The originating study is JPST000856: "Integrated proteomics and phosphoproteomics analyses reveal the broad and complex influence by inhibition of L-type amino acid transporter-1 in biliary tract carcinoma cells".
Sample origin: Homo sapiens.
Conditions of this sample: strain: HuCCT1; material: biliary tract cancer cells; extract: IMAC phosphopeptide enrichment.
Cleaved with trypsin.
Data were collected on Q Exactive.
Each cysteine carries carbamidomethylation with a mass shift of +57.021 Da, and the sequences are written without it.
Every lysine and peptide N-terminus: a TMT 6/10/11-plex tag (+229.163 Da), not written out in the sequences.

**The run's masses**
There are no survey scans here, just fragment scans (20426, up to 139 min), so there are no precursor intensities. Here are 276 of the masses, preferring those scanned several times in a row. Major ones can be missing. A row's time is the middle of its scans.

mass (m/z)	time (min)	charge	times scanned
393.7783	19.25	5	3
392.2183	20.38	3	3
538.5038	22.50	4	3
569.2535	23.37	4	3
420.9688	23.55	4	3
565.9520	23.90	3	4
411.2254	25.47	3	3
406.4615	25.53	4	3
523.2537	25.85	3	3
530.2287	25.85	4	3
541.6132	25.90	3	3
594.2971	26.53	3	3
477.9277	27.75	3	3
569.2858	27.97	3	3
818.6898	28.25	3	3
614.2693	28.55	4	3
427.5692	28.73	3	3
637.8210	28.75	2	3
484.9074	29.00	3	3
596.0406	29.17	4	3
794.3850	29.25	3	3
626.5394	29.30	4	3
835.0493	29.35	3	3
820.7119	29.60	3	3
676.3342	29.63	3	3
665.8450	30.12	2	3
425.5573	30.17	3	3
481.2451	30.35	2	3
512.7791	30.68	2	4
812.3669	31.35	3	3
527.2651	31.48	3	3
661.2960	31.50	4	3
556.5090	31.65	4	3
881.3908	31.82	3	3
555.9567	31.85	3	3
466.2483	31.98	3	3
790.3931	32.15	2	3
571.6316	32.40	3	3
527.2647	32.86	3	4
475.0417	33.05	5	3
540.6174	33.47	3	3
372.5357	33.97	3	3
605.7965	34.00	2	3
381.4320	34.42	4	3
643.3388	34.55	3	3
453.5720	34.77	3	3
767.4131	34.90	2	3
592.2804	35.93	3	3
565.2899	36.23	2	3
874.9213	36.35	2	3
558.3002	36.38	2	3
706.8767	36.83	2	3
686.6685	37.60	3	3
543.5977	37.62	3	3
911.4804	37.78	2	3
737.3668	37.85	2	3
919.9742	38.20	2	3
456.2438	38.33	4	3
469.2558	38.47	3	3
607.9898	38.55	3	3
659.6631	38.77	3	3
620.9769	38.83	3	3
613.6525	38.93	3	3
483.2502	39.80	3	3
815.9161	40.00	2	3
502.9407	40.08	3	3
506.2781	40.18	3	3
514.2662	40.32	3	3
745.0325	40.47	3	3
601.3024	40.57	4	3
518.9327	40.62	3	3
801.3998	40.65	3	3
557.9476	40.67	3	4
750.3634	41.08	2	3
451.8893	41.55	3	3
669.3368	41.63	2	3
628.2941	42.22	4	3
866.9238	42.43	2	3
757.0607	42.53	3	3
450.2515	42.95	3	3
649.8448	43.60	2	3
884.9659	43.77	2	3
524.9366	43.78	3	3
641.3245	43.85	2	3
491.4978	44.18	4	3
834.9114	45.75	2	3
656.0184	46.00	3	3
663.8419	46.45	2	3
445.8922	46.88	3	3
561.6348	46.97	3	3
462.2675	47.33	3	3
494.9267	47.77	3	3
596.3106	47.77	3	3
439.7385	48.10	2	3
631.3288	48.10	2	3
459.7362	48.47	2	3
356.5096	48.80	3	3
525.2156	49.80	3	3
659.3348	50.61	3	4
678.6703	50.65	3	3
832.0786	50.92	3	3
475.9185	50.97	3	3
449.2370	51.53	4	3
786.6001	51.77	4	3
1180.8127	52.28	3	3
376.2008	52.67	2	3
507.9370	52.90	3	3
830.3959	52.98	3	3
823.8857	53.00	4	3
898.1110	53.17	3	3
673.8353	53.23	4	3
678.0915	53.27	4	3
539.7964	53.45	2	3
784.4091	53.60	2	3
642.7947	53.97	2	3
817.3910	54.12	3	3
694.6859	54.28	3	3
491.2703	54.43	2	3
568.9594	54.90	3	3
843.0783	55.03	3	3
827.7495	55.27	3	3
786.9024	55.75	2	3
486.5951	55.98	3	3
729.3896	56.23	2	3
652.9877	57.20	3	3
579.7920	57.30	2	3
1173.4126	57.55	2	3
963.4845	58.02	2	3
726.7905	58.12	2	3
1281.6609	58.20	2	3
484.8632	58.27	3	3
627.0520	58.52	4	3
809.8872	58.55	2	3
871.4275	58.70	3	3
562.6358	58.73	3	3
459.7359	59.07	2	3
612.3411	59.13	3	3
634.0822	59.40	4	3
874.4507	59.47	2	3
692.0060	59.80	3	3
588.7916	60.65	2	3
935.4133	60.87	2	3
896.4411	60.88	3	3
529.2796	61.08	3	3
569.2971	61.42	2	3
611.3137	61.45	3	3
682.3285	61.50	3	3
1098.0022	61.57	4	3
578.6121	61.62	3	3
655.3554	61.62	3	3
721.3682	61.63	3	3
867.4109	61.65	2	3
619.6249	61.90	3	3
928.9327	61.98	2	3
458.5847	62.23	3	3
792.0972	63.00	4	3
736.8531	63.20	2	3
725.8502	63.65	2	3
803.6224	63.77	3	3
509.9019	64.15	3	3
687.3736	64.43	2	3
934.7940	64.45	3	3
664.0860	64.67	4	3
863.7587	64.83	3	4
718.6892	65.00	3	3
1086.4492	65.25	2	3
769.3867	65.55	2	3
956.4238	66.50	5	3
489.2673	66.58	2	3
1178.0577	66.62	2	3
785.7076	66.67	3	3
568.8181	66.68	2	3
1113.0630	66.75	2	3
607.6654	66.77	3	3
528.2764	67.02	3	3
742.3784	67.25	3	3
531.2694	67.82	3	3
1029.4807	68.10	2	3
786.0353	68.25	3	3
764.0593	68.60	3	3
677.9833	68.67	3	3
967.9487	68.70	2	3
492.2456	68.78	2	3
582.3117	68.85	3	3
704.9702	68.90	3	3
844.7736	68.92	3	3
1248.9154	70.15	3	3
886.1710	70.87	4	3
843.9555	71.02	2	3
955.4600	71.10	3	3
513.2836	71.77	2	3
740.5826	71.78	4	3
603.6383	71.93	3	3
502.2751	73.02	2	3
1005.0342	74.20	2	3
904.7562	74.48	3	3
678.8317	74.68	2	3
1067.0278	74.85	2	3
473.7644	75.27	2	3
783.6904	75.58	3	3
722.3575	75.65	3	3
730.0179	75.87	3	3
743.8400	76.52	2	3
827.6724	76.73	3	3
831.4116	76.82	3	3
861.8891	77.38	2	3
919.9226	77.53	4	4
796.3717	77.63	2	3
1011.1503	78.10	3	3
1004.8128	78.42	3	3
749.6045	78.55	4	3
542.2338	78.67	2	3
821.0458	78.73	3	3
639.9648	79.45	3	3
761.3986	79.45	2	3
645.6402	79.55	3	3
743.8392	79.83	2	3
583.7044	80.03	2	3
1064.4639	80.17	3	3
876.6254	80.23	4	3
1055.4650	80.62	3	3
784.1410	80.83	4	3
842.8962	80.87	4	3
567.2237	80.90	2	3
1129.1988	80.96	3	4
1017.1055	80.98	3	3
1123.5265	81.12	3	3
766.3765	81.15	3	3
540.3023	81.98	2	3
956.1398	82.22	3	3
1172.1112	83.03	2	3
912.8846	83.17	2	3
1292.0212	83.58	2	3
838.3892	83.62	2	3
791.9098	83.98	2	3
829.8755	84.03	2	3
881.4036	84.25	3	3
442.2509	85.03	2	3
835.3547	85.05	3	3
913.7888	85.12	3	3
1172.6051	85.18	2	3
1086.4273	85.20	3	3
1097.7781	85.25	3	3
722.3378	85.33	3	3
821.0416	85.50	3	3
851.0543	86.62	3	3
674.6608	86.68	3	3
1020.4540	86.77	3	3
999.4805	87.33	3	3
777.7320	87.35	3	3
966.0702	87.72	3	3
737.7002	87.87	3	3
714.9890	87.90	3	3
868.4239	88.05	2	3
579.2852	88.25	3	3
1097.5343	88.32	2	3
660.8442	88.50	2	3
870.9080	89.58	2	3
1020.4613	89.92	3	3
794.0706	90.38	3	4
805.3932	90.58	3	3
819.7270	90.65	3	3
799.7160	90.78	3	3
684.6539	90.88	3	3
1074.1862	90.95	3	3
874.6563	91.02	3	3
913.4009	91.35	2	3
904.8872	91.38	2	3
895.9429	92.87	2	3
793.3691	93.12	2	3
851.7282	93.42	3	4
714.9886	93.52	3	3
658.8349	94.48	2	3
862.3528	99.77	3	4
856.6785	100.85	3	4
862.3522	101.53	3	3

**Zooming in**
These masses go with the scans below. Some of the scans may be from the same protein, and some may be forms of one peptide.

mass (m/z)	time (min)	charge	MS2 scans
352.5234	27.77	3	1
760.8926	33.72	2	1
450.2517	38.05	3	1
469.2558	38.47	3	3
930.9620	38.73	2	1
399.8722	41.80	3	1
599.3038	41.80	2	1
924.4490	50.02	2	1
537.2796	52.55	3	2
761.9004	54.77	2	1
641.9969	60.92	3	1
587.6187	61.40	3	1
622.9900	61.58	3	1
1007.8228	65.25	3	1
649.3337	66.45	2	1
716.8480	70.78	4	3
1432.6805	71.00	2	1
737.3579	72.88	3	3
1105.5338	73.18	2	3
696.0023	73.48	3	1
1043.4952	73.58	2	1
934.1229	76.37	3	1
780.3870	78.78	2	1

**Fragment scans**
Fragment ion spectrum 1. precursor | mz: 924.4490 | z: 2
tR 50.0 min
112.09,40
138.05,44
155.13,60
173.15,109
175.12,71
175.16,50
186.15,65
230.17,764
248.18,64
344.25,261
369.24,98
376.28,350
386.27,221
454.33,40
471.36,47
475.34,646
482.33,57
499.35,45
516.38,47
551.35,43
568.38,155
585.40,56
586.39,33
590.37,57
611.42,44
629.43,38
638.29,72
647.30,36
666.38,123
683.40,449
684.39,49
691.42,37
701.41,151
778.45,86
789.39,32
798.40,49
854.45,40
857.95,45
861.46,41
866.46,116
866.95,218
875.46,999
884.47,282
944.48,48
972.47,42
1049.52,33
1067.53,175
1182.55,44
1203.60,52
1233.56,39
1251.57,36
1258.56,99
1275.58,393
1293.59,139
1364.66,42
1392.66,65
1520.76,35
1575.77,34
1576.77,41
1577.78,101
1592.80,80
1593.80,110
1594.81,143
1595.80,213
Proposed sequence: RLS[Phospho]DCESTDVK, high
Peak assignments:
112.09,40 imm(R-NH3)
138.05,44 ?
155.13,60 ?
173.15,109 ?
175.12,71 ?
175.16,50 ?
186.15,65 ?
230.17,764 cleaved tag
248.18,64 ?
344.25,261 ?
369.24,98 ?
376.28,350 y1
386.27,221 b1
454.33,40 ?
471.36,47 a2
475.34,646 y2
482.33,57 b2-NH3
499.35,45 b2
516.38,47 ?
551.35,43 ?
568.38,155 b3-H3PO4
585.40,56 ?
586.39,33 ?
590.37,57 y3
611.42,44 ?
629.43,38 ?
638.29,72 b9-H3PO4++
647.30,36 ?
666.38,123 ?
683.40,449 b4-H3PO4
684.39,49 ?
691.42,37 y4
701.41,151 ?
778.45,86 y5
789.39,32 ?
798.40,49 ?
854.45,40 ?
857.95,45 ?
861.46,41 ?
866.46,116 ?
866.95,218 ?
875.46,999 parent-H3PO4++
884.47,282 ?
944.48,48 ?
972.47,42 b6-H3PO4
1049.52,33 y7-H2O
1067.53,175 y7
1182.55,44 y8
1203.60,52 ?
1233.56,39 ?
1251.57,36 y9-H3PO4
1258.56,99 ?
1275.58,393 b9-H3PO4
1293.59,139 ?
1364.66,42 y10-H3PO4
1392.66,65 ?
1520.76,35 ?
1575.77,34 ?
1576.77,41 ?
1577.78,101 ?
1592.80,80 ?
1593.80,110 ?
1594.81,143 ?
1595.80,213 ?

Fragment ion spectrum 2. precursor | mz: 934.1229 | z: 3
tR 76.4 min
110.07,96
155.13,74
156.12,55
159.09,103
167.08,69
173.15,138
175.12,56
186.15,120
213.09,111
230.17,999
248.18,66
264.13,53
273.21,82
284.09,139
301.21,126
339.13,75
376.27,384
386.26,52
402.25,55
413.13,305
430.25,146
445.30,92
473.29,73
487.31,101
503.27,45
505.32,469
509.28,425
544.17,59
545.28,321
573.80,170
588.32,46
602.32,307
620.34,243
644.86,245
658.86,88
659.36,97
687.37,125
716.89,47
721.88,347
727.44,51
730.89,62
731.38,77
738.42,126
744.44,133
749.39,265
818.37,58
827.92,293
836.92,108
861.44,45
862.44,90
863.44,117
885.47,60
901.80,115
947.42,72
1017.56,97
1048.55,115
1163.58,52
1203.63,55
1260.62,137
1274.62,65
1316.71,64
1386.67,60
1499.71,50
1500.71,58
Proposed sequence: AEDKDEGIGS[Phospho]PDIWEDEK, high
Peak assignments:
110.07,96 ?
155.13,74 ?
156.12,55 ?
159.09,103 imm(W)
167.08,69 ?
173.15,138 ?
175.12,56 ?
186.15,120 ?
213.09,111 PD internal
230.17,999 cleaved tag
248.18,66 ?
264.13,53 ?
273.21,82 a1
284.09,139 ?
301.21,126 b1
339.13,75 ?
376.27,384 y1
386.26,52 ?
402.25,55 a2
413.13,305 ?
430.25,146 b2
445.30,92 DK-CO internal
473.29,73 DK internal
487.31,101 y2-H2O
503.27,45 ?
505.32,469 y2
509.28,425 b5++
544.17,59 ?
545.28,321 b3
573.80,170 b6++
588.32,46 DKD internal
602.32,307 b7++
620.34,243 y3
644.86,245 ?
658.86,88 b8++
659.36,97 KDEG internal
687.37,125 b9++
716.89,47 ?
721.88,347 b10-H3PO4++
727.44,51 ?
730.89,62 ?
731.38,77 y4-H2O
738.42,126 ?
744.44,133 ?
749.39,265 y4
818.37,58 ?
827.92,293 b12-H3PO4++
836.92,108 ?
861.44,45 ?
862.44,90 ?
863.44,117 ?
885.47,60 ?
901.80,115 ?
947.42,72 ?
1017.56,97 b5
1048.55,115 y6
1163.58,52 y7
1203.63,55 b7
1260.62,137 y8
1274.62,65 ?
1316.71,64 b8
1386.67,60 y10-H3PO4
1499.71,50 ?
1500.71,58 ?

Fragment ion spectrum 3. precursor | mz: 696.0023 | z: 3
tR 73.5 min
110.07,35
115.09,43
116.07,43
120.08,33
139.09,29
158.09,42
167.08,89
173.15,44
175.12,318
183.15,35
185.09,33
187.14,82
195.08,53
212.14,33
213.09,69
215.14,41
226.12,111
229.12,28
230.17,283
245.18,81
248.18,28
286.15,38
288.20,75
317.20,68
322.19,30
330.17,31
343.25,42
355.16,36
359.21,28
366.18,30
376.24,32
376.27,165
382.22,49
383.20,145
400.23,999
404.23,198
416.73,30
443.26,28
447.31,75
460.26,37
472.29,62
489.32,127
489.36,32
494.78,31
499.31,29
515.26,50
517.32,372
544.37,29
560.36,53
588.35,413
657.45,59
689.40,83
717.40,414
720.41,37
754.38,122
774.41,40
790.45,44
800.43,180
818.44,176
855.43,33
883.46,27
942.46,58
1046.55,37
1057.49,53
Proposed sequence: SSLAETLDSTGS[Phospho]LDPQR, fairly high
Peak assignments:
110.07,35 ?
115.09,43 ?
116.07,43 ?
120.08,33 ?
139.09,29 ?
158.09,42 y1-NH3
167.08,89 ?
173.15,44 ?
175.12,318 y1
183.15,35 ?
185.09,33 DP-CO internal
187.14,82 TL-CO internal
195.08,53 ?
212.14,33 ?
213.09,69 DP internal
215.14,41 TL internal
226.12,111 PQ internal
229.12,28 LD internal
230.17,283 cleaved tag
245.18,81 ?
248.18,28 ?
286.15,38 y2-NH3
288.20,75 ?
317.20,68 b1
322.19,30 ?
330.17,31 TLD internal
343.25,42 ?
355.16,36 ?
359.21,28 ?
366.18,30 ?
376.24,32 a2
376.27,165 ?
382.22,49 y3-H2O
383.20,145 y3-NH3
400.23,999 y3
404.23,198 b2
416.73,30 ?
443.26,28 ?
447.31,75 ?
460.26,37 ?
472.29,62 ?
489.32,127 a3
489.36,32 ?
494.78,31 ?
499.31,29 b3-H2O
515.26,50 y4
517.32,372 b3
544.37,29 ?
560.36,53 a4
588.35,413 b4
657.45,59 ?
689.40,83 a5
717.40,414 b5
720.41,37 ?
754.38,122 y7-H3PO4
774.41,40 ?
790.45,44 a6
800.43,180 b6-H2O
818.44,176 b6
855.43,33 y8-H3PO4
883.46,27 ?
942.46,58 y9-H3PO4
1046.55,37 b8
1057.49,53 y10-H3PO4

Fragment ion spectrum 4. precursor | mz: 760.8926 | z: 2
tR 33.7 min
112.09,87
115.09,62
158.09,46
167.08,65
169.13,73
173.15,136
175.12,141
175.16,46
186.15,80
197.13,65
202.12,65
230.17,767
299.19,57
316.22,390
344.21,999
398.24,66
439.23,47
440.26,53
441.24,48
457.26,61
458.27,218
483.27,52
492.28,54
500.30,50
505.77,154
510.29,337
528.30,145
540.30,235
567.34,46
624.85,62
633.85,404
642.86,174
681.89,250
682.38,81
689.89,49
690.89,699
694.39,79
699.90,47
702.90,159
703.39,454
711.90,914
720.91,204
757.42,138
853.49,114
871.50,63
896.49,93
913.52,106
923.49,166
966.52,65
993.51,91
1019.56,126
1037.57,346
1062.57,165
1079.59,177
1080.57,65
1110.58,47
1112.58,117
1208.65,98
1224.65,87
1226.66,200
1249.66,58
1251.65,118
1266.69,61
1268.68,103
Proposed sequence: NPS[Phospho]PTTRPVSR, fairly high
Peak assignments:
112.09,87 imm(R-NH3)
115.09,62 ?
158.09,46 y1-NH3
167.08,65 ?
169.13,73 ?
173.15,136 ?
175.12,141 y1
175.16,46 ?
186.15,80 ?
197.13,65 ?
202.12,65 ?
230.17,767 cleaved tag
299.19,57 ?
316.22,390 a1
344.21,999 b1
398.24,66 ?
439.23,47 ?
440.26,53 y4-H2O
441.24,48 y4-NH3
457.26,61 y8++
458.27,218 y4
483.27,52 b7-H3PO4++
492.28,54 ?
500.30,50 ?
505.77,154 ?
510.29,337 b3-H3PO4
528.30,145 ?
540.30,235 y10-H3PO4++
567.34,46 ?
624.85,62 b10-H3PO4++
633.85,404 ?
642.86,174 ?
681.89,250 ?
682.38,81 ?
689.89,49 ?
690.89,699 ?
694.39,79 ?
699.90,47 ?
702.90,159 ?
703.39,454 ?
711.90,914 parent-H3PO4++
720.91,204 ?
757.42,138 ?
853.49,114 ?
871.50,63 ?
896.49,93 y8-NH3
913.52,106 y8
923.49,166 ?
966.52,65 ?
993.51,91 ?
1019.56,126 ?
1037.57,346 ?
1062.57,165 ?
1079.59,177 y10-H3PO4
1080.57,65 ?
1110.58,47 ?
1112.58,117 ?
1208.65,98 ?
1224.65,87 ?
1226.66,200 ?
1249.66,58 ?
1251.65,118 ?
1266.69,61 ?
1268.68,103 ?

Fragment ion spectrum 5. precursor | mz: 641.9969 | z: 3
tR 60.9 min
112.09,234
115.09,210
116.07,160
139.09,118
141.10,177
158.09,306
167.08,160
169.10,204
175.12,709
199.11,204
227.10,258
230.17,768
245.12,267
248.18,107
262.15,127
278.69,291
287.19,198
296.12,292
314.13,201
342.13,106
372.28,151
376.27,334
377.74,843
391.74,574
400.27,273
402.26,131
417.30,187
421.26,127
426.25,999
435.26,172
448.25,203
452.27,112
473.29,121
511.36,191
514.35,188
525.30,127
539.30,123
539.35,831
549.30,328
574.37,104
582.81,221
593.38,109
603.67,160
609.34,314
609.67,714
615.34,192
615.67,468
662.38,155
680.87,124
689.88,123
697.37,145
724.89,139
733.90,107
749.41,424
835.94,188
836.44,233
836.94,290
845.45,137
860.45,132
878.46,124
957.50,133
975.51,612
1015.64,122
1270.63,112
Proposed sequence: GLRPES[Phospho]PESLTSVSR, high
Peak assignments:
112.09,234 imm(R-NH3)
115.09,210 ?
116.07,160 ?
139.09,118 ?
141.10,177 ?
158.09,306 y1-NH3
167.08,160 ?
169.10,204 ?
175.12,709 y1
199.11,204 PE-CO internal
227.10,258 PE internal
230.17,768 cleaved tag
245.12,267 y2-NH3
248.18,107 ?
262.15,127 y2
278.69,291 b3++
287.19,198 b1
296.12,292 PES-H2O internal
314.13,201 PES internal
342.13,106 ?
372.28,151 a2
376.27,334 ?
377.74,843 ?
391.74,574 b5++
400.27,273 b2
402.26,131 ?
417.30,187 ?
421.26,127 ?
426.25,999 b6-H3PO4++
435.26,172 ?
448.25,203 y4
452.27,112 ?
473.29,121 ?
511.36,191 ?
514.35,188 ?
525.30,127 ?
539.30,123 b8-H3PO4++
539.35,831 b3-NH3
549.30,328 y5
574.37,104 ?
582.81,221 b9-H3PO4++
593.38,109 ?
603.67,160 ?
609.34,314 parent-H3PO4+++
609.67,714 ?
615.34,192 ?
615.67,468 ?
662.38,155 y6
680.87,124 ?
689.88,123 b11-H3PO4++
697.37,145 ?
724.89,139 ?
733.90,107 ?
749.41,424 y7
835.94,188 ?
836.44,233 ?
836.94,290 ?
845.45,137 ?
860.45,132 y8-H2O
878.46,124 y8
957.50,133 y9-H2O
975.51,612 y9
1015.64,122 ?
1270.63,112 y12-H3PO4

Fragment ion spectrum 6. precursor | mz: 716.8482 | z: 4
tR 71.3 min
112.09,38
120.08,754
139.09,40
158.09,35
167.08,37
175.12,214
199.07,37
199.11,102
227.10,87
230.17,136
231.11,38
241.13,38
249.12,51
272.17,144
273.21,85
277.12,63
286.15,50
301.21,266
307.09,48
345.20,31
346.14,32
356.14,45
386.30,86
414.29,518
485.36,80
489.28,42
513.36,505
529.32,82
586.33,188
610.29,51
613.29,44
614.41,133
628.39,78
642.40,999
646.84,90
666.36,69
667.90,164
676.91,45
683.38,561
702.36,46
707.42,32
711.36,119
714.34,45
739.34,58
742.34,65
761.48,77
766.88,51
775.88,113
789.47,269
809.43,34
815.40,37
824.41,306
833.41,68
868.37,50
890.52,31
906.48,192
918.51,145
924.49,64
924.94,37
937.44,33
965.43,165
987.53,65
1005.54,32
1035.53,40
Proposed sequence: ALVEFESNPEETREPGS[Phospho]PPSVQR, fairly high
Peak assignments:
112.09,38 imm(R-NH3)
120.08,754 imm(F)
139.09,40 ?
158.09,35 y1-NH3
167.08,37 ?
175.12,214 y1
199.07,37 ?
199.11,102 PE-CO internal
227.10,87 PE internal
230.17,136 cleaved tag
231.11,38 ?
241.13,38 ?
249.12,51 EF-CO internal
272.17,144 ?
273.21,85 a1
277.12,63 EF internal
286.15,50 y2-NH3
301.21,266 b1
307.09,48 ?
345.20,31 ?
346.14,32 ?
356.14,45 PEE internal
386.30,86 a2
414.29,518 b2
485.36,80 a3
489.28,42 y4
513.36,505 b3
529.32,82 ?
586.33,188 y5
610.29,51 ?
613.29,44 PEETR internal
614.41,133 a4
628.39,78 ?
642.40,999 b4
646.84,90 y12-H3PO4++
666.36,69 y6-NH3
667.90,164 ?
676.91,45 ?
683.38,561 y6
702.36,46 ?
707.42,32 ?
711.36,119 y13-H3PO4++
714.34,45 ?
739.34,58 ?
742.34,65 PEETRE internal
761.48,77 a5
766.88,51 ?
775.88,113 y14-H3PO4++
789.47,269 b5
809.43,34 y8-H3PO4
815.40,37 ?
824.41,306 y15-H3PO4++
833.41,68 ?
868.37,50 ?
890.52,31 a6
906.48,192 y9-H3PO4
918.51,145 b6
924.49,64 ?
924.94,37 y17-H3PO4++
937.44,33 ?
965.43,165 ?
987.53,65 b7-H2O
1005.54,32 b7
1035.53,40 y10-H3PO4

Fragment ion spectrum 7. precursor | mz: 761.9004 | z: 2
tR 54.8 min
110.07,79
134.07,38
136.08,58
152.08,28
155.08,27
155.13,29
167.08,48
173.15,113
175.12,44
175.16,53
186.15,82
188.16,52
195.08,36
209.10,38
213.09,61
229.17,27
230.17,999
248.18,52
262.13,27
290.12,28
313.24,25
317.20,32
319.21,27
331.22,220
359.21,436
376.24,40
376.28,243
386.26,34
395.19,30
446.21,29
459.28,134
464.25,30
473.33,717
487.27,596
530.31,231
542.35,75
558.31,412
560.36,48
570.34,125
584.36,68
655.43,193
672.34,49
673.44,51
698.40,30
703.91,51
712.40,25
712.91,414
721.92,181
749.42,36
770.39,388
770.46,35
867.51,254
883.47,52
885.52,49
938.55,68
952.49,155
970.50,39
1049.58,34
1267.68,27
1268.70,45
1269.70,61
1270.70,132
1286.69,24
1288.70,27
Proposed sequence: EQAPDIS[Phospho]PK, high
Peak assignments:
110.07,79 ?
134.07,38 ?
136.08,58 ?
152.08,28 ?
155.08,27 ?
155.13,29 ?
167.08,48 ?
173.15,113 ?
175.12,44 ?
175.16,53 ?
186.15,82 ?
188.16,52 ?
195.08,36 ?
209.10,38 ?
213.09,61 PD internal
229.17,27 ?
230.17,999 cleaved tag
248.18,52 ?
262.13,27 ?
290.12,28 ?
313.24,25 ?
317.20,32 ?
319.21,27 ?
331.22,220 a1
359.21,436 b1
376.24,40 ?
376.28,243 y1
386.26,34 ?
395.19,30 ?
446.21,29 ?
459.28,134 a2
464.25,30 ?
473.33,717 y2
487.27,596 b2
530.31,231 a3
542.35,75 y3-H3PO4
558.31,412 b3
560.36,48 ?
570.34,125 ?
584.36,68 ?
655.43,193 y4-H3PO4
672.34,49 ?
673.44,51 ?
698.40,30 ?
703.91,51 ?
712.40,25 ?
712.91,414 parent-H3PO4++
721.92,181 ?
749.42,36 ?
770.39,388 b5
770.46,35 y5-H3PO4
867.51,254 y6-H3PO4
883.47,52 b6
885.52,49 ?
938.55,68 y7-H3PO4
952.49,155 b7-H3PO4
970.50,39 ?
1049.58,34 ?
1267.68,27 ?
1268.70,45 ?
1269.70,61 ?
1270.70,132 ?
1286.69,24 ?
1288.70,27 ?

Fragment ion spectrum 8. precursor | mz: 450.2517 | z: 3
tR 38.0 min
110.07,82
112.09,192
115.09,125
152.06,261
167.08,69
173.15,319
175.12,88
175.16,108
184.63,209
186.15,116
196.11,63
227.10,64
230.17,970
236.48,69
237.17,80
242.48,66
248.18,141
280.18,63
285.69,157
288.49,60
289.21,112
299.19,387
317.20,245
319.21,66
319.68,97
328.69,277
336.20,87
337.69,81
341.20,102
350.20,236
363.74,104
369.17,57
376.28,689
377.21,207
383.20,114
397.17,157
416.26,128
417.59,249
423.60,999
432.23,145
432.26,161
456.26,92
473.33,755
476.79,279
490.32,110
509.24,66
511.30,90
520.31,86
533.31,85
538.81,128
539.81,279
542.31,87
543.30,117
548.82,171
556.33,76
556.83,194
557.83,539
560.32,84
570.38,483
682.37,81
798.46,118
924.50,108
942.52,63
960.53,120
Proposed sequence: S[Phospho]PERPPK, high
Peak assignments:
110.07,82 ?
112.09,192 imm(R-NH3)
115.09,125 ?
152.06,261 ?
167.08,69 ?
173.15,319 ?
175.12,88 ?
175.16,108 ?
184.63,209 ?
186.15,116 ?
196.11,63 ?
227.10,64 ?
230.17,970 cleaved tag
236.48,69 ?
237.17,80 y2++
242.48,66 ?
248.18,141 ?
280.18,63 ?
285.69,157 y3++
288.49,60 ?
289.21,112 ?
299.19,387 ?
317.20,245 ?
319.21,66 ?
319.68,97 ?
328.69,277 ?
336.20,87 ?
337.69,81 ?
341.20,102 b4-H3PO4++
350.20,236 ?
363.74,104 y4++
369.17,57 a1
376.28,689 y1
377.21,207 ?
383.20,114 PER internal
397.17,157 b1
416.26,128 ?
417.59,249 parent-H3PO4+++
423.60,999 ?
432.23,145 ?
432.26,161 ?
456.26,92 ?
473.33,755 y2
476.79,279 y6++
490.32,110 ?
509.24,66 ?
511.30,90 ?
520.31,86 ?
533.31,85 ?
538.81,128 ?
539.81,279 ?
542.31,87 ?
543.30,117 ?
548.82,171 ?
556.33,76 ?
556.83,194 ?
557.83,539 ?
560.32,84 ?
570.38,483 y3
682.37,81 ?
798.46,118 ?
924.50,108 ?
942.52,63 ?
960.53,120 ?

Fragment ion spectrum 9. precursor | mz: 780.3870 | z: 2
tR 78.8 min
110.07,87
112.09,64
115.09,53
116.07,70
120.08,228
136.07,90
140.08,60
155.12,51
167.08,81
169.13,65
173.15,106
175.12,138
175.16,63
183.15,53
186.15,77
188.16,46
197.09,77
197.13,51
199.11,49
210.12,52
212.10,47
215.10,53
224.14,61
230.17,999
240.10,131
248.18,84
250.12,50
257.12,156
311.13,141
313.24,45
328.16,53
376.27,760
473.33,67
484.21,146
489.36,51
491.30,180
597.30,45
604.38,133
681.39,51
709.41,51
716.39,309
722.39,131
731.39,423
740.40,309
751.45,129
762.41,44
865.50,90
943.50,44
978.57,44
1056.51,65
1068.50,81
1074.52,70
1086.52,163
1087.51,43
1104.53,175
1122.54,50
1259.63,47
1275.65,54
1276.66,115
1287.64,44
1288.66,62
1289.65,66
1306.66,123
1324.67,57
Proposed sequence: none found

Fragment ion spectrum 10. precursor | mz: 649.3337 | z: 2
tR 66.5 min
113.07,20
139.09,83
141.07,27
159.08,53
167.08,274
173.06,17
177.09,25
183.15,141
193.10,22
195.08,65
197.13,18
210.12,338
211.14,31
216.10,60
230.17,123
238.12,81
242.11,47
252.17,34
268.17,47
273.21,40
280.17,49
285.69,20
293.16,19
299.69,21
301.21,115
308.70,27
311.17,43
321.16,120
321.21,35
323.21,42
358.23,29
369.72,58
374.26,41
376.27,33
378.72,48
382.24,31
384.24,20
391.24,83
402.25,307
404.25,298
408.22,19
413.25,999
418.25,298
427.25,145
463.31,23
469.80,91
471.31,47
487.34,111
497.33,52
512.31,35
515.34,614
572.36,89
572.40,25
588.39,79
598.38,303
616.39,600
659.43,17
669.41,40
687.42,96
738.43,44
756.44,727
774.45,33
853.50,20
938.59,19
Proposed sequence: ATLTAS[Phospho]PLGAS, high
Peak assignments:
113.07,20 ?
139.09,83 ?
141.07,27 ?
159.08,53 y2-H2O
167.08,274 ?
173.06,17 ?
177.09,25 y2
183.15,141 PL-CO internal
193.10,22 ?
195.08,65 ?
197.13,18 ?
210.12,338 ?
211.14,31 PL internal
216.10,60 y3-H2O
230.17,123 cleaved tag
238.12,81 ?
242.11,47 ?
252.17,34 ?
268.17,47 PLG internal
273.21,40 a1
280.17,49 ?
285.69,20 ?
293.16,19 ?
299.69,21 ?
301.21,115 b1
308.70,27 ?
311.17,43 ?
321.16,120 ?
321.21,35 ?
323.21,42 ?
358.23,29 ?
369.72,58 ?
374.26,41 a2
376.27,33 ?
378.72,48 ?
382.24,31 ?
384.24,20 b2-H2O
391.24,83 ?
402.25,307 b2
404.25,298 ?
408.22,19 ?
413.25,999 ?
418.25,298 ?
427.25,145 ?
463.31,23 ?
469.80,91 ?
471.31,47 ?
487.34,111 a3
497.33,52 b3-H2O
512.31,35 ?
515.34,614 b3
572.36,89 ?
572.40,25 ?
588.39,79 a4
598.38,303 b4-H2O
616.39,600 b4
659.43,17 a5
669.41,40 b5-H2O
687.42,96 b5
738.43,44 ?
756.44,727 b6-H3PO4
774.45,33 ?
853.50,20 b7-H3PO4
938.59,19 ?

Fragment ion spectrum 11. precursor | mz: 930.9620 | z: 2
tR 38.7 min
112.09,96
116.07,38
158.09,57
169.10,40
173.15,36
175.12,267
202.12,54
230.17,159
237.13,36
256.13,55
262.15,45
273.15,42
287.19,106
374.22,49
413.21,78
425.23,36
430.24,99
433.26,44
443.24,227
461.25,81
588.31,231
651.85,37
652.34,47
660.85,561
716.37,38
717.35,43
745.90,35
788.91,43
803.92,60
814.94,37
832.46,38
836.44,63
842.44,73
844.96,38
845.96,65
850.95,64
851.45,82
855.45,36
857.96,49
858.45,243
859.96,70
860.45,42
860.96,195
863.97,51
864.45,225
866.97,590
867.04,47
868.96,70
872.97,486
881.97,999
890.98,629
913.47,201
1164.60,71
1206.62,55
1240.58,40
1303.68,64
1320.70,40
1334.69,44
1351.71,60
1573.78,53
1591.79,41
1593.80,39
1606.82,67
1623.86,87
Proposed sequence: GSS[Phospho]PGPRPVEGTPASR, high
Peak assignments:
112.09,96 imm(R-NH3)
116.07,38 ?
158.09,57 y1-NH3
169.10,40 PA internal
173.15,36 ?
175.12,267 y1
202.12,54 ?
230.17,159 cleaved tag
237.13,36 ?
256.13,55 GTP internal
262.15,45 y2
273.15,42 ?
287.19,106 b1
374.22,49 b2
413.21,78 y4-NH3
425.23,36 ?
430.24,99 y4
433.26,44 ?
443.24,227 b3-H3PO4
461.25,81 ?
588.31,231 y6
651.85,37 y13-H2O++
652.34,47 y13-NH3++
660.85,561 y13++
716.37,38 ?
717.35,43 y7
745.90,35 ?
788.91,43 ?
803.92,60 ?
814.94,37 ?
832.46,38 ?
836.44,63 ?
842.44,73 ?
844.96,38 ?
845.96,65 ?
850.95,64 ?
851.45,82 ?
855.45,36 ?
857.96,49 ?
858.45,243 ?
859.96,70 ?
860.45,42 ?
860.96,195 ?
863.97,51 ?
864.45,225 ?
866.97,590 ?
867.04,47 ?
868.96,70 ?
872.97,486 ?
881.97,999 parent-H3PO4++
890.98,629 ?
913.47,201 y9
1164.60,71 ?
1206.62,55 y12-NH3
1240.58,40 ?
1303.68,64 y13-NH3
1320.70,40 y13
1334.69,44 ?
1351.71,60 ?
1573.78,53 ?
1591.79,41 ?
1593.80,39 ?
1606.82,67 ?
1623.86,87 ?

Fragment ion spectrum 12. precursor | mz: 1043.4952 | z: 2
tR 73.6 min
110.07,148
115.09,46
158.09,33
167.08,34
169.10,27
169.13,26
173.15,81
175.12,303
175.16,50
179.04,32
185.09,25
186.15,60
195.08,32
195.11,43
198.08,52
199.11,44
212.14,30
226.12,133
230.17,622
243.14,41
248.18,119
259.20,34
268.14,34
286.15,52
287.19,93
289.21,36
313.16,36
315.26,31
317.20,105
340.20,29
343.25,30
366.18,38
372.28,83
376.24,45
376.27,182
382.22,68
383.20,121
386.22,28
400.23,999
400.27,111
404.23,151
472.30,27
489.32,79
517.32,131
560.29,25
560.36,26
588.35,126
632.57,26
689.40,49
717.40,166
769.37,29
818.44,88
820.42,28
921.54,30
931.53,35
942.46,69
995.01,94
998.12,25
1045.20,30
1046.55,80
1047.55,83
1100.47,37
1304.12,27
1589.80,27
Proposed sequence: SSLAETLDS[Phospho]TGSLDPQR, low / SSLAETLDSTGS[Phospho]LDPQR, very low / SSLAETLDST[Phospho]GSLDPQR, very low
Peak assignments (top candidate):
110.07,148 ?
115.09,46 ?
158.09,33 y1-NH3
167.08,34 ?
169.10,27 ?
169.13,26 ?
173.15,81 ?
175.12,303 y1
175.16,50 ?
179.04,32 ?
185.09,25 ?
186.15,60 ?
195.08,32 ?
195.11,43 ?
198.08,52 ?
199.11,44 ?
212.14,30 ?
226.12,133 PQ internal
230.17,622 cleaved tag
243.14,41 ?
248.18,119 ?
259.20,34 ?
268.14,34 ?
286.15,52 y2-NH3
287.19,93 ?
289.21,36 a1
313.16,36 ?
315.26,31 ?
317.20,105 b1
340.20,29 ?
343.25,30 ?
366.18,38 ?
372.28,83 ?
376.24,45 a2
376.27,182 ?
382.22,68 y3-H2O
383.20,121 y3-NH3
386.22,28 b2-H2O
400.23,999 y3
400.27,111 ?
404.23,151 b2
472.30,27 ?
489.32,79 a3
517.32,131 b3
560.29,25 ?
560.36,26 a4
588.35,126 b4
632.57,26 ?
689.40,49 a5
717.40,166 b5
769.37,29 ?
818.44,88 b6
820.42,28 ?
921.54,30 ?
931.53,35 b7
942.46,69 y9-H3PO4
995.01,94 ?
998.12,25 ?
1045.20,30 ?
1046.55,80 b8
1047.55,83 b8 isotope
1100.47,37 ?
1304.12,27 ?
1589.80,27 ?

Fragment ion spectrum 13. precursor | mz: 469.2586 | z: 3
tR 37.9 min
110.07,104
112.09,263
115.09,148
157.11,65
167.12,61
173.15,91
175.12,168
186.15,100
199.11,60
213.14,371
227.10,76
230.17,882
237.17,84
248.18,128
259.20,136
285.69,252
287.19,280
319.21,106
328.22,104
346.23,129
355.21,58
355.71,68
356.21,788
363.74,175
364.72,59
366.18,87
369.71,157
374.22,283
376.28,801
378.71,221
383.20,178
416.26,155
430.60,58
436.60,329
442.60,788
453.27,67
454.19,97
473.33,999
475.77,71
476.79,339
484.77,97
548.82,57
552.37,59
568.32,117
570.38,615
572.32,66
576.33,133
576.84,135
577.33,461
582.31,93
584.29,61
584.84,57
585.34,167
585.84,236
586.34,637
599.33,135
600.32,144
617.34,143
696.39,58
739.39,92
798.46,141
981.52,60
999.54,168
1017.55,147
Relative to scan 8, this peptide measures about 57.02 Da heavier. Recurring here: scan 8's y1, y2, y2++, y3, y3++, y4++ and y6++. Shifted by that mass: scan 8's b1 to 454.19 (b2 here).
Proposed sequence: GS[Phospho]PERPPK, high
Peak assignments:
110.07,104 ?
112.09,263 imm(R-NH3)
115.09,148 ?
157.11,65 ?
167.12,61 ?
173.15,91 ?
175.12,168 ?
186.15,100 ?
199.11,60 ?
213.14,371 ?
227.10,76 ?
230.17,882 cleaved tag
237.17,84 y2++
248.18,128 ?
259.20,136 a1
285.69,252 y3++
287.19,280 b1
319.21,106 ?
328.22,104 ?
346.23,129 ?
355.21,58 ?
355.71,68 ?
356.21,788 b2-H3PO4
363.74,175 y4++
364.72,59 ?
366.18,87 ?
369.71,157 b5-H3PO4++
374.22,283 ?
376.28,801 y1
378.71,221 ?
383.20,178 PER internal
416.26,155 ?
430.60,58 ?
436.60,329 parent-H3PO4+++
442.60,788 ?
453.27,67 b3-H3PO4
454.19,97 b2
473.33,999 y2
475.77,71 ?
476.79,339 y6++
484.77,97 ?
548.82,57 ?
552.37,59 y3-H2O
568.32,117 ?
570.38,615 y3
572.32,66 ?
576.33,133 ?
576.84,135 ?
577.33,461 ?
582.31,93 b4-H3PO4
584.29,61 ?
584.84,57 ?
585.34,167 ?
585.84,236 ?
586.34,637 ?
599.33,135 ?
600.32,144 ?
617.34,143 ?
696.39,58 ?
739.39,92 ?
798.46,141 ?
981.52,60 ?
999.54,168 ?
1017.55,147 ?

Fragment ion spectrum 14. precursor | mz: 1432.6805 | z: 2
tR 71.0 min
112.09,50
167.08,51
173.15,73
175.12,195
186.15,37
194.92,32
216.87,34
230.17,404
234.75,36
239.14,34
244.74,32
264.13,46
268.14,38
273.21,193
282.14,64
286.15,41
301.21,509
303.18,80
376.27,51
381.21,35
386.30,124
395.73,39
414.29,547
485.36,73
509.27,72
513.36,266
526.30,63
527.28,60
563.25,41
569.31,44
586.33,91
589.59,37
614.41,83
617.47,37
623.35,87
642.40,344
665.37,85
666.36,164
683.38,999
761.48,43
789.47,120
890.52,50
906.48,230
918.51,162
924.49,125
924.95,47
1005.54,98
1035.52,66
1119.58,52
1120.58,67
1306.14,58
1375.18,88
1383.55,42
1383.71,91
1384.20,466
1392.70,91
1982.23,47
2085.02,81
Same neutral mass as scan 6, at another charge and at about the same time. Shared peaks include that scan's b3, b4, b5, b6, b7, y1, y5 and y6.
Proposed sequence: ALVEFESNPEETREPGS[Phospho]PPSVQR, fairly high / ALVEFESNPEET[Phospho]REPGSPPSVQR, very low
Peak assignments (top candidate):
112.09,50 imm(R-NH3)
167.08,51 ?
173.15,73 ?
175.12,195 y1
186.15,37 ?
194.92,32 ?
216.87,34 ?
230.17,404 cleaved tag
234.75,36 ?
239.14,34 ?
244.74,32 ?
264.13,46 PPS-H2O internal
268.14,38 ?
273.21,193 a1
282.14,64 PPS internal
286.15,41 y2-NH3
301.21,509 b1
303.18,80 y2
376.27,51 ?
381.21,35 PPSV internal
386.30,124 a2
395.73,39 ?
414.29,547 b2
485.36,73 a3
509.27,72 PPSVQ internal
513.36,266 b3
526.30,63 ?
527.28,60 ?
563.25,41 ?
569.31,44 y5-NH3
586.33,91 y5
589.59,37 ?
614.41,83 a4
617.47,37 ?
623.35,87 ?
642.40,344 b4
665.37,85 y6-H2O
666.36,164 y6-NH3
683.38,999 y6
761.48,43 a5
789.47,120 b5
890.52,50 a6
906.48,230 y9-H3PO4
918.51,162 b6
924.49,125 ?
924.95,47 y17-H3PO4++
1005.54,98 b7
1035.52,66 y10-H3PO4
1119.58,52 b8
1120.58,67 b8 isotope
1306.14,58 ?
1375.18,88 ?
1383.55,42 ?
1383.71,91 parent-H3PO4++
1384.20,466 ?
1392.70,91 ?
1982.23,47 ?
2085.02,81 ?

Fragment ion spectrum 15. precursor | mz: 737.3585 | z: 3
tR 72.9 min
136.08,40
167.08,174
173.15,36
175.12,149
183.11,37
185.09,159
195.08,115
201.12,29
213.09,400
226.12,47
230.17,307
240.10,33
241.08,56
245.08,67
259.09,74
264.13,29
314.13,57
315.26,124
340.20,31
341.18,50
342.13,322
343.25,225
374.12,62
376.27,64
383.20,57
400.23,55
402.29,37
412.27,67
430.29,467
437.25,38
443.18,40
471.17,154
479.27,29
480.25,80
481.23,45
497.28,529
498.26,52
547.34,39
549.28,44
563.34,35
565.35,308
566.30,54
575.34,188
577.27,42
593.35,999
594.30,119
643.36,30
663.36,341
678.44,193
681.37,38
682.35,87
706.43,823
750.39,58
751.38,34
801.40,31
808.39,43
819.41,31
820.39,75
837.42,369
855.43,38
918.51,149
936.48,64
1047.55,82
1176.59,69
Proposed sequence: ISYIPDEEVSSPS[Phospho]PPQR, medium / ISYIPDEEVSS[Phospho]PSPPQR, very low
Peak assignments (top candidate):
136.08,40 imm(Y)
167.08,174 SP-H2O internal
173.15,36 ?
175.12,149 y1
183.11,37 ?
185.09,159 SP internal
195.08,115 ?
201.12,29 ?
213.09,400 PD internal
226.12,47 PQ internal
230.17,307 cleaved tag
240.10,33 ?
241.08,56 EE-H2O internal
245.08,67 DE internal
259.09,74 EE internal
264.13,29 ?
314.13,57 ?
315.26,124 a1
340.20,31 ?
341.18,50 ?
342.13,322 PDE internal
343.25,225 b1
374.12,62 DEE internal
376.27,64 ?
383.20,57 y3-NH3
400.23,55 y3
402.29,37 a2
412.27,67 b2-H2O
430.29,467 b2
437.25,38 ?
443.18,40 ?
471.17,154 PDEE internal
479.27,29 y4-H2O
480.25,80 y4-NH3
481.23,45 ?
497.28,529 y4
498.26,52 ?
547.34,39 ?
549.28,44 ?
563.34,35 ?
565.35,308 a3
566.30,54 y5-H3PO4
575.34,188 b3-H2O
577.27,42 ?
593.35,999 b3
594.30,119 ?
643.36,30 ?
663.36,341 y6-H3PO4
678.44,193 a4
681.37,38 ?
682.35,87 ?
706.43,823 b4
750.39,58 y7-H3PO4
751.38,34 ?
801.40,31 ?
808.39,43 ?
819.41,31 ?
820.39,75 ?
837.42,369 y8-H3PO4
855.43,38 ?
918.51,149 b6
936.48,64 y9-H3PO4
1047.55,82 b7
1176.59,69 b8

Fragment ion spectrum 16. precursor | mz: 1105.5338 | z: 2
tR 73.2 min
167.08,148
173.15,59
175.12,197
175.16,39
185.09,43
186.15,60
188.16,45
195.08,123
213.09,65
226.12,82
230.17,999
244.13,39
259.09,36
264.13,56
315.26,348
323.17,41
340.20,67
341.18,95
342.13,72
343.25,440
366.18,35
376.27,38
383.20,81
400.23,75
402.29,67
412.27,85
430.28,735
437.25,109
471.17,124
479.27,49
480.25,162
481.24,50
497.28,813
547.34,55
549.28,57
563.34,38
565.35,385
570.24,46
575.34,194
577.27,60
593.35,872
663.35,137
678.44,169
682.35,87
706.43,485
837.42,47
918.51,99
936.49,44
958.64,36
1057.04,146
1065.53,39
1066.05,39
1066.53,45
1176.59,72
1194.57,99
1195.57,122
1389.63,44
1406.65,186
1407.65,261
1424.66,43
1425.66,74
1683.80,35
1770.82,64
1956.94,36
Proposed sequence: ISYIPDEEVSSPS[Phospho]PPQR, fairly high
Peak assignments:
167.08,148 SP-H2O internal
173.15,59 ?
175.12,197 y1
175.16,39 ?
185.09,43 SP internal
186.15,60 ?
188.16,45 ?
195.08,123 ?
213.09,65 PD internal
226.12,82 PQ internal
230.17,999 cleaved tag
244.13,39 ?
259.09,36 EE internal
264.13,56 ?
315.26,348 a1
323.17,41 PPQ internal
340.20,67 ?
341.18,95 ?
342.13,72 PDE internal
343.25,440 b1
366.18,35 ?
376.27,38 ?
383.20,81 y3-NH3
400.23,75 y3
402.29,67 a2
412.27,85 b2-H2O
430.28,735 b2
437.25,109 ?
471.17,124 PDEE internal
479.27,49 y4-H2O
480.25,162 y4-NH3
481.24,50 ?
497.28,813 y4
547.34,55 ?
549.28,57 ?
563.34,38 ?
565.35,385 a3
570.24,46 PDEEV internal
575.34,194 b3-H2O
577.27,60 ?
593.35,872 b3
663.35,137 y6-H3PO4
678.44,169 a4
682.35,87 ?
706.43,485 b4
837.42,47 y8-H3PO4
918.51,99 b6
936.49,44 y9-H3PO4
958.64,36 ?
1057.04,146 ?
1065.53,39 y10-H3PO4
1066.05,39 ?
1066.53,45 y10-H3PO4 isotope
1176.59,72 b8
1194.57,99 y11-H3PO4
1195.57,122 y11-H3PO4 isotope
1389.63,44 ?
1406.65,186 y13-H3PO4
1407.65,261 y13-H3PO4 isotope
1424.66,43 ?
1425.66,74 ?
1683.80,35 ?
1770.82,64 ?
1956.94,36 ?

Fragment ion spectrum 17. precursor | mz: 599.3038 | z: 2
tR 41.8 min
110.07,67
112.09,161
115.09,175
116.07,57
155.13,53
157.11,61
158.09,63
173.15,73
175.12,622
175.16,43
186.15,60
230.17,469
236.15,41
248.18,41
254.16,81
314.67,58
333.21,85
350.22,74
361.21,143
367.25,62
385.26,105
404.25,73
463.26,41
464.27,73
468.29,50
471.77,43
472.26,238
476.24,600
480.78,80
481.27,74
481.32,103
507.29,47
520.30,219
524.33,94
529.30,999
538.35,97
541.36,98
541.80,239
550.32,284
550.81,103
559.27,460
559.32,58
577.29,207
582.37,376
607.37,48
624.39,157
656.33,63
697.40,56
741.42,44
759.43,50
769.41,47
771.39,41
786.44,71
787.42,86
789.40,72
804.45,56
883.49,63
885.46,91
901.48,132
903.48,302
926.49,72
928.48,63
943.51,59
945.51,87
Proposed sequence: MDT[Phospho]PLRR, high
Peak assignments:
110.07,67 ?
112.09,161 imm(R-NH3)
115.09,175 ?
116.07,57 ?
155.13,53 ?
157.11,61 y1-H2O
158.09,63 y1-NH3
173.15,73 ?
175.12,622 y1
175.16,43 ?
186.15,60 ?
230.17,469 cleaved tag
236.15,41 ?
248.18,41 ?
254.16,81 ?
314.67,58 ?
333.21,85 a1
350.22,74 ?
361.21,143 b1
367.25,62 PLR internal
385.26,105 ?
404.25,73 ?
463.26,41 b6-H3PO4++
464.27,73 ?
468.29,50 ?
471.77,43 ?
472.26,238 ?
476.24,600 b2
480.78,80 ?
481.27,74 ?
481.32,103 ?
507.29,47 ?
520.30,219 ?
524.33,94 y4-NH3
529.30,999 ?
538.35,97 ?
541.36,98 y4
541.80,239 ?
550.32,284 parent-H3PO4++
550.81,103 ?
559.27,460 b3-H3PO4
559.32,58 ?
577.29,207 ?
582.37,376 ?
607.37,48 ?
624.39,157 y5-H3PO4
656.33,63 b4-H3PO4
697.40,56 ?
741.42,44 ?
759.43,50 ?
769.41,47 b5-H3PO4
771.39,41 ?
786.44,71 ?
787.42,86 ?
789.40,72 ?
804.45,56 ?
883.49,63 ?
885.46,91 ?
901.48,132 ?
903.48,302 ?
926.49,72 ?
928.48,63 ?
943.51,59 ?
945.51,87 ?

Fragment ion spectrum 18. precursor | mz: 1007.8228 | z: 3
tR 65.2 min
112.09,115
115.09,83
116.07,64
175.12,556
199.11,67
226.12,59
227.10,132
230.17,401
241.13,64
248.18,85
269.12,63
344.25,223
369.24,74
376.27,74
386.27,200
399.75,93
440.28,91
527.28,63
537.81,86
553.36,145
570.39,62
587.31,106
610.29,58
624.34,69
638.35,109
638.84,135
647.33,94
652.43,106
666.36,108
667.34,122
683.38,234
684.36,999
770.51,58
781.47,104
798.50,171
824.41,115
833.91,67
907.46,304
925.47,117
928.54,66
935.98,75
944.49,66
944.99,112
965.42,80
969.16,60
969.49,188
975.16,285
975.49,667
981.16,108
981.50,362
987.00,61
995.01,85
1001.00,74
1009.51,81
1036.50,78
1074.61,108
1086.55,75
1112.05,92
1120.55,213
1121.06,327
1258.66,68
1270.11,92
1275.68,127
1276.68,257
Proposed sequence: RALVEFESNPEETREPGS[Phospho]PPSVQR isolated at M+1, medium / RALVEFESNPEET[Phospho]REPGSPPSVQR isolated at M+1, very low / RALVEFESNPEETREPGSPPS[Phospho]VQ[Deamidated]R, very low
Peak assignments (top candidate):
112.09,115 imm(R-NH3)
115.09,83 ?
116.07,64 ?
175.12,556 y1
199.11,67 ?
226.12,59 ?
227.10,132 ?
230.17,401 cleaved tag
241.13,64 ?
248.18,85 ?
269.12,63 ?
344.25,223 ?
369.24,74 ?
376.27,74 ?
386.27,200 b1
399.75,93 b5++
440.28,91 b2-NH3
527.28,63 ?
537.81,86 b7++
553.36,145 b3-NH3
570.39,62 b3
587.31,106 ?
610.29,58 ?
624.34,69 ?
638.35,109 b9++
638.84,135 ?
647.33,94 ?
652.43,106 b4-NH3
666.36,108 y6-NH3
667.34,122 ?
683.38,234 y6
684.36,999 ?
770.51,58 a5
781.47,104 b5-NH3
798.50,171 b5
824.41,115 y15-H3PO4++
833.91,67 ?
907.46,304 ?
925.47,117 ?
928.54,66 b6-NH3
935.98,75 b14-NH3++
944.49,66 b14++
944.99,112 b14++ isotope
965.42,80 y17-NH3++
969.16,60 ?
969.49,188 ?
975.16,285 ?
975.49,667 ?
981.16,108 ?
981.50,362 ?
987.00,61 ?
995.01,85 ?
1001.00,74 ?
1009.51,81 ?
1036.50,78 ?
1074.61,108 b7
1086.55,75 ?
1112.05,92 ?
1120.55,213 b18-H3PO4++
1121.06,327 b18-H3PO4++ isotope
1258.66,68 b9-NH3
1270.11,92 ?
1275.68,127 b9
1276.68,257 b9 isotope

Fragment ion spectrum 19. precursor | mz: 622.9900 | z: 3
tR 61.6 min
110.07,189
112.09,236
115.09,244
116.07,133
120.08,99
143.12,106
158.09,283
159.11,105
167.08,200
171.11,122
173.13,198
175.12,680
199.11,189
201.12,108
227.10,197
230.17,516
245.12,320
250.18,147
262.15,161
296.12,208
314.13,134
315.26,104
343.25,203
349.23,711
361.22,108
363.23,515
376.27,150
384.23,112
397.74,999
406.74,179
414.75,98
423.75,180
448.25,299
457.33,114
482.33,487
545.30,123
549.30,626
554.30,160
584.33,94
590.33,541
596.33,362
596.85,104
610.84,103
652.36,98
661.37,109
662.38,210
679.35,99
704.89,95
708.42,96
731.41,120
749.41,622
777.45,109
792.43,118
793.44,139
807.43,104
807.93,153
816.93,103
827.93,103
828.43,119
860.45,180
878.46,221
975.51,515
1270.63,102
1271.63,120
Against scan 5, the neutral mass is about 57.02 Da lighter. Shared peaks include that scan's y1, y2, y4, y5, y6, y7, y8 and y9. Moved by the same mass, divided by the ion's charge: scan 5's b2 to 343.25 (b1 here), b3++ to 250.18 (b2++ here), b5++ to 363.23 (b4++ here).
Proposed sequence: LRPES[Phospho]PESLTSVSR, high
Peak assignments:
110.07,189 ?
112.09,236 imm(R-NH3)
115.09,244 ?
116.07,133 ?
120.08,99 ?
143.12,106 ?
158.09,283 y1-NH3
159.11,105 ?
167.08,200 ?
171.11,122 ?
173.13,198 SL-CO internal
175.12,680 y1
199.11,189 PE-CO internal
201.12,108 SL internal
227.10,197 PE internal
230.17,516 cleaved tag
245.12,320 y2-NH3
250.18,147 b2++
262.15,161 y2
296.12,208 PES-H2O internal
314.13,134 PES internal
315.26,104 a1
343.25,203 b1
349.23,711 ?
361.22,108 y3
363.23,515 b4++
376.27,150 ?
384.23,112 ?
397.74,999 b5-H3PO4++
406.74,179 ?
414.75,98 ?
423.75,180 ?
448.25,299 y4
457.33,114 ?
482.33,487 b2-NH3
545.30,123 ?
549.30,626 y5
554.30,160 b8-H3PO4++
584.33,94 ?
590.33,541 parent-H3PO4+++
596.33,362 ?
596.85,104 ?
610.84,103 b9-H3PO4++
652.36,98 ?
661.37,109 b10-H3PO4++
662.38,210 y6
679.35,99 ?
704.89,95 b11-H3PO4++
708.42,96 b4-NH3
731.41,120 y7-H2O
749.41,622 y7
777.45,109 ?
792.43,118 ?
793.44,139 ?
807.43,104 ?
807.93,153 ?
816.93,103 ?
827.93,103 ?
828.43,119 ?
860.45,180 y8-H2O
878.46,221 y8
975.51,515 y9
1270.63,102 y12-H3PO4
1271.63,120 y12-H3PO4 isotope

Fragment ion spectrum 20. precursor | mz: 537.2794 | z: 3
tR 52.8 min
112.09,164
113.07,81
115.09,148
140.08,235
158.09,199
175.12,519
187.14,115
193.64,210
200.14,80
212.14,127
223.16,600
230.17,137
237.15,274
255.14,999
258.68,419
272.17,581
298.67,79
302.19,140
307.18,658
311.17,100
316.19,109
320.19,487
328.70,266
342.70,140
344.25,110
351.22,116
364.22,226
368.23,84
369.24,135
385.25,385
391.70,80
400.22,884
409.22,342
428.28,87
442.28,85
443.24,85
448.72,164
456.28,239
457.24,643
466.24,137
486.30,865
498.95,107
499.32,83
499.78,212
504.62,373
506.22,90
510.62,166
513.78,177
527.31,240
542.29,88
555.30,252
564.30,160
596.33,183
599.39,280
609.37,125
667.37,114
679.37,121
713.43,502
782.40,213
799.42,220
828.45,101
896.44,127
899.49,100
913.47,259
Proposed sequence: RSAS[Phospho]ADNLTLPR, high
Peak assignments:
112.09,164 imm(R-NH3)
113.07,81 ?
115.09,148 ?
140.08,235 ?
158.09,199 y1-NH3
175.12,519 y1
187.14,115 ?
193.64,210 b1++
200.14,80 ?
212.14,127 ?
223.16,600 ?
230.17,137 cleaved tag
237.15,274 b2++
255.14,999 y2-NH3
258.68,419 ?
272.17,581 y2
298.67,79 ?
302.19,140 ?
307.18,658 b4-H3PO4++
311.17,100 ?
316.19,109 ?
320.19,487 ?
328.70,266 ?
342.70,140 b5-H3PO4++
344.25,110 ?
351.22,116 ?
364.22,226 ?
368.23,84 y3-NH3
369.24,135 ?
385.25,385 y3
391.70,80 ?
400.22,884 b6-H3PO4++
409.22,342 ?
428.28,87 ?
442.28,85 ?
443.24,85 ?
448.72,164 ?
456.28,239 b2-NH3
457.24,643 b7-H3PO4++
466.24,137 ?
486.30,865 y4
498.95,107 ?
499.32,83 ?
499.78,212 ?
504.62,373 parent-H3PO4+++
506.22,90 b7++
510.62,166 ?
513.78,177 b8-H3PO4++
527.31,240 b3-NH3
542.29,88 ?
555.30,252 ?
564.30,160 b9-H3PO4++
596.33,183 ?
599.39,280 y5
609.37,125 ?
667.37,114 ?
679.37,121 ?
713.43,502 y6
782.40,213 ?
799.42,220 b6-H3PO4
828.45,101 y7
896.44,127 ?
899.49,100 y8
913.47,259 b7-H3PO4

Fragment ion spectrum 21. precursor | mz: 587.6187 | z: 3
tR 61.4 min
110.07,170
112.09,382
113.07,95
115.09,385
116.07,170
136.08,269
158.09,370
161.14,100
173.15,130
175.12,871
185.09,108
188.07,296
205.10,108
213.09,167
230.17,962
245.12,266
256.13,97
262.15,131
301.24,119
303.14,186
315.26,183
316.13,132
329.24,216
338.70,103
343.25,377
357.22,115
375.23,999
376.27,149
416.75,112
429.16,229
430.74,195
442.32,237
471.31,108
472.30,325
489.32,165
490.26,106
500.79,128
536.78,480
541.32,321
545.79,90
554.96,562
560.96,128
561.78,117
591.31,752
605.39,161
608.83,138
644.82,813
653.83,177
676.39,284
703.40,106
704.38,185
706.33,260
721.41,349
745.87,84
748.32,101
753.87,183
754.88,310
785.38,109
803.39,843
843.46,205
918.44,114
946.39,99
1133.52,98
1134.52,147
Proposed sequence: LES[Phospho]YRPDTDLSR, high
Peak assignments:
110.07,170 ?
112.09,382 imm(R-NH3)
113.07,95 ?
115.09,385 ?
116.07,170 ?
136.08,269 imm(Y)
158.09,370 y1-NH3
161.14,100 ?
173.15,130 ?
175.12,871 y1
185.09,108 PD-CO internal
188.07,296 ?
205.10,108 ?
213.09,167 PD internal
230.17,962 cleaved tag
245.12,266 y2-NH3
256.13,97 ?
262.15,131 y2
301.24,119 ?
303.14,186 ?
315.26,183 a1
316.13,132 ?
329.24,216 ?
338.70,103 ?
343.25,377 b1
357.22,115 y3-H2O
375.23,999 y3
376.27,149 ?
416.75,112 ?
429.16,229 PDTD internal
430.74,195 b5-H3PO4++
442.32,237 ?
471.31,108 ?
472.30,325 b2
489.32,165 ?
490.26,106 y4
500.79,128 ?
536.78,480 b7-H3PO4++
541.32,321 b3-H3PO4
545.79,90 ?
554.96,562 parent-H3PO4+++
560.96,128 ?
561.78,117 y9++
591.31,752 y5
605.39,161 ?
608.83,138 ?
644.82,813 b9-H3PO4++
653.83,177 ?
676.39,284 ?
703.40,106 ?
704.38,185 b4-H3PO4
706.33,260 y6
721.41,349 ?
745.87,84 ?
748.32,101 ?
753.87,183 ?
754.88,310 ?
785.38,109 y7-H2O
803.39,843 y7
843.46,205 ?
918.44,114 ?
946.39,99 ?
1133.52,98 ?
1134.52,147 ?

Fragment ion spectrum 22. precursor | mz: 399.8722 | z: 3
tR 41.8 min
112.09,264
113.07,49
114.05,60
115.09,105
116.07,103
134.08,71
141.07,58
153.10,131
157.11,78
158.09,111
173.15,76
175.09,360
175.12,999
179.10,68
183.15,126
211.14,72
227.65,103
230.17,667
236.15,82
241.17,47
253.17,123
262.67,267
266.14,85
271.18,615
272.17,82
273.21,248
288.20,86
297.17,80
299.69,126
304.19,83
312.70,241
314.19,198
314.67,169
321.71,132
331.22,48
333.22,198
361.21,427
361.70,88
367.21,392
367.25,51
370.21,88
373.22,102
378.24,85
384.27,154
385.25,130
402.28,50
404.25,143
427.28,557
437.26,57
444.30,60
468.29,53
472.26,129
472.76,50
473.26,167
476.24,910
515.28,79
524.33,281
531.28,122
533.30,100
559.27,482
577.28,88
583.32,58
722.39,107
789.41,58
The same neutral mass as scan 17, in a different charge state and at about the same time. Shared peaks include scan 17's b1, b2 and y1.
Proposed sequence: MDT[Phospho]PLRR, high
Peak assignments:
112.09,264 imm(R-NH3)
113.07,49 ?
114.05,60 ?
115.09,105 ?
116.07,103 ?
134.08,71 ?
141.07,58 ?
153.10,131 ?
157.11,78 y1-H2O
158.09,111 y1-NH3
173.15,76 ?
175.09,360 ?
175.12,999 y1
179.10,68 ?
183.15,126 PL-CO internal
211.14,72 PL internal
227.65,103 ?
230.17,667 cleaved tag
236.15,82 ?
241.17,47 ?
253.17,123 ?
262.67,267 y4-NH3++
266.14,85 ?
271.18,615 y4++
272.17,82 ?
273.21,248 ?
288.20,86 ?
297.17,80 ?
299.69,126 ?
304.19,83 ?
312.70,241 y5-H3PO4++
314.19,198 y2-NH3
314.67,169 ?
321.71,132 ?
331.22,48 y2
333.22,198 a1
361.21,427 b1
361.70,88 ?
367.21,392 parent-H3PO4+++
367.25,51 PLR internal
370.21,88 y6-H3PO4++
373.22,102 ?
378.24,85 ?
384.27,154 ?
385.25,130 ?
402.28,50 ?
404.25,143 ?
427.28,557 y3-NH3
437.26,57 ?
444.30,60 y3
468.29,53 ?
472.26,129 ?
472.76,50 ?
473.26,167 ?
476.24,910 b2
515.28,79 ?
524.33,281 y4-NH3
531.28,122 ?
533.30,100 ?
559.27,482 b3-H3PO4
577.28,88 ?
583.32,58 ?
722.39,107 ?
789.41,58 ?

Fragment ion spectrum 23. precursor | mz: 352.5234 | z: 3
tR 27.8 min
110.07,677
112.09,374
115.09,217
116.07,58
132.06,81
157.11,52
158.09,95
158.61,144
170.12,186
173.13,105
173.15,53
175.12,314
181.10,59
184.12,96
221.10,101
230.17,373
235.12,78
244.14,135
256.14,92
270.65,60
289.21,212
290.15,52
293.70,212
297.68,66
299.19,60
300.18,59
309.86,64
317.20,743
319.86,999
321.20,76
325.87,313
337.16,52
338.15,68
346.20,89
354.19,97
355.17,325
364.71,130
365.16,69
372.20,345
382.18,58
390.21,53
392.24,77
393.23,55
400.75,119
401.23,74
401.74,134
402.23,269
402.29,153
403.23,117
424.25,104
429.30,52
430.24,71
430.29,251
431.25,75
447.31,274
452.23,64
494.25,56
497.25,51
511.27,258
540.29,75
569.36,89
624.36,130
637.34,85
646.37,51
Proposed sequence: no peptide assigned

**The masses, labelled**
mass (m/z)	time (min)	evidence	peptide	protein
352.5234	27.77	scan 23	unlabelled	-
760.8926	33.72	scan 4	NPS[Phospho]PTTRPVSR	CIZ1
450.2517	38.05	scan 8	S[Phospho]PERPPK	CCDC86
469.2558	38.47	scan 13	GS[Phospho]PERPPK	CCDC86
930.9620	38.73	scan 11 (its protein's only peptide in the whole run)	GSS[Phospho]PGPRPVEGTPASR	CHAF1B (rests on one peptide)
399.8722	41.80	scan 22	MDT[Phospho]PLRR	CCDC86
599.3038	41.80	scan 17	MDT[Phospho]PLRR	CCDC86
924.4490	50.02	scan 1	RLS[Phospho]DCESTDVK	SETX
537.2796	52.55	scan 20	RSAS[Phospho]ADNLTLPR	CCNY
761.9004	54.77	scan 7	EQAPDIS[Phospho]PK	SETX
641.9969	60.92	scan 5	GLRPES[Phospho]PESLTSVSR	CCDC86
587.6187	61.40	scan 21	LES[Phospho]YRPDTDLSR	CCNY
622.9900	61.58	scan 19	LRPES[Phospho]PESLTSVSR	CCDC86
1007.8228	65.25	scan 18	RALVEFESNPEETREPGS[Phospho]PPSVQR isolated at M+1 (modification uncertain)	CCDC86
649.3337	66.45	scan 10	ATLTAS[Phospho]PLGAS	CHAF1A
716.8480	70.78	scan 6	ALVEFESNPEETREPGS[Phospho]PPSVQR	CCDC86
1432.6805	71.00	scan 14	ALVEFESNPEETREPGS[Phospho]PPSVQR (site uncertain)	CCDC86
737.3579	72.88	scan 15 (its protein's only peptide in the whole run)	ISYIPDEEVSSPS[Phospho]PPQR (site uncertain)	IGF2BP2 (rests on one peptide)
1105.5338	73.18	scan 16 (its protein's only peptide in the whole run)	ISYIPDEEVSSPS[Phospho]PPQR	IGF2BP2 (rests on one peptide)
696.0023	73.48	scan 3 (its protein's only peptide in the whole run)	SSLAETLDSTGS[Phospho]LDPQR	SLC23A2 (rests on one peptide)
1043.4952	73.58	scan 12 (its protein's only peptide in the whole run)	SSLAETLDS[Phospho]TGSLDPQR (site uncertain)	SLC23A2 (rests on one peptide)
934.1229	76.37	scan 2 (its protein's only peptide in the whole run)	AEDKDEGIGS[Phospho]PDIWEDEK	TFAP4 (rests on one peptide)
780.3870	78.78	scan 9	unlabelled	-

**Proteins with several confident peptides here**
- Scans 1 and 7: 2 peptides of Probable helicase senataxin (SETX, Q7Z333). These scans cover residues 941-949 and 1364-1374 of its 2677 residues.
- Scans 5, 6, 8, 13, 14, 17, 18, 19 and 22: 7 peptides of Coiled-coil domain-containing protein 86 (CCDC86, Q9H6F5). These scans cover residues 1-7, 13-27, 30-53 and 57-64 of its 360 residues.
- Scans 20 and 21: 2 peptides of Cyclin-Y (CCNY, Q8ND76). These scans cover residues 23-34 and 323-334 of its 341 residues.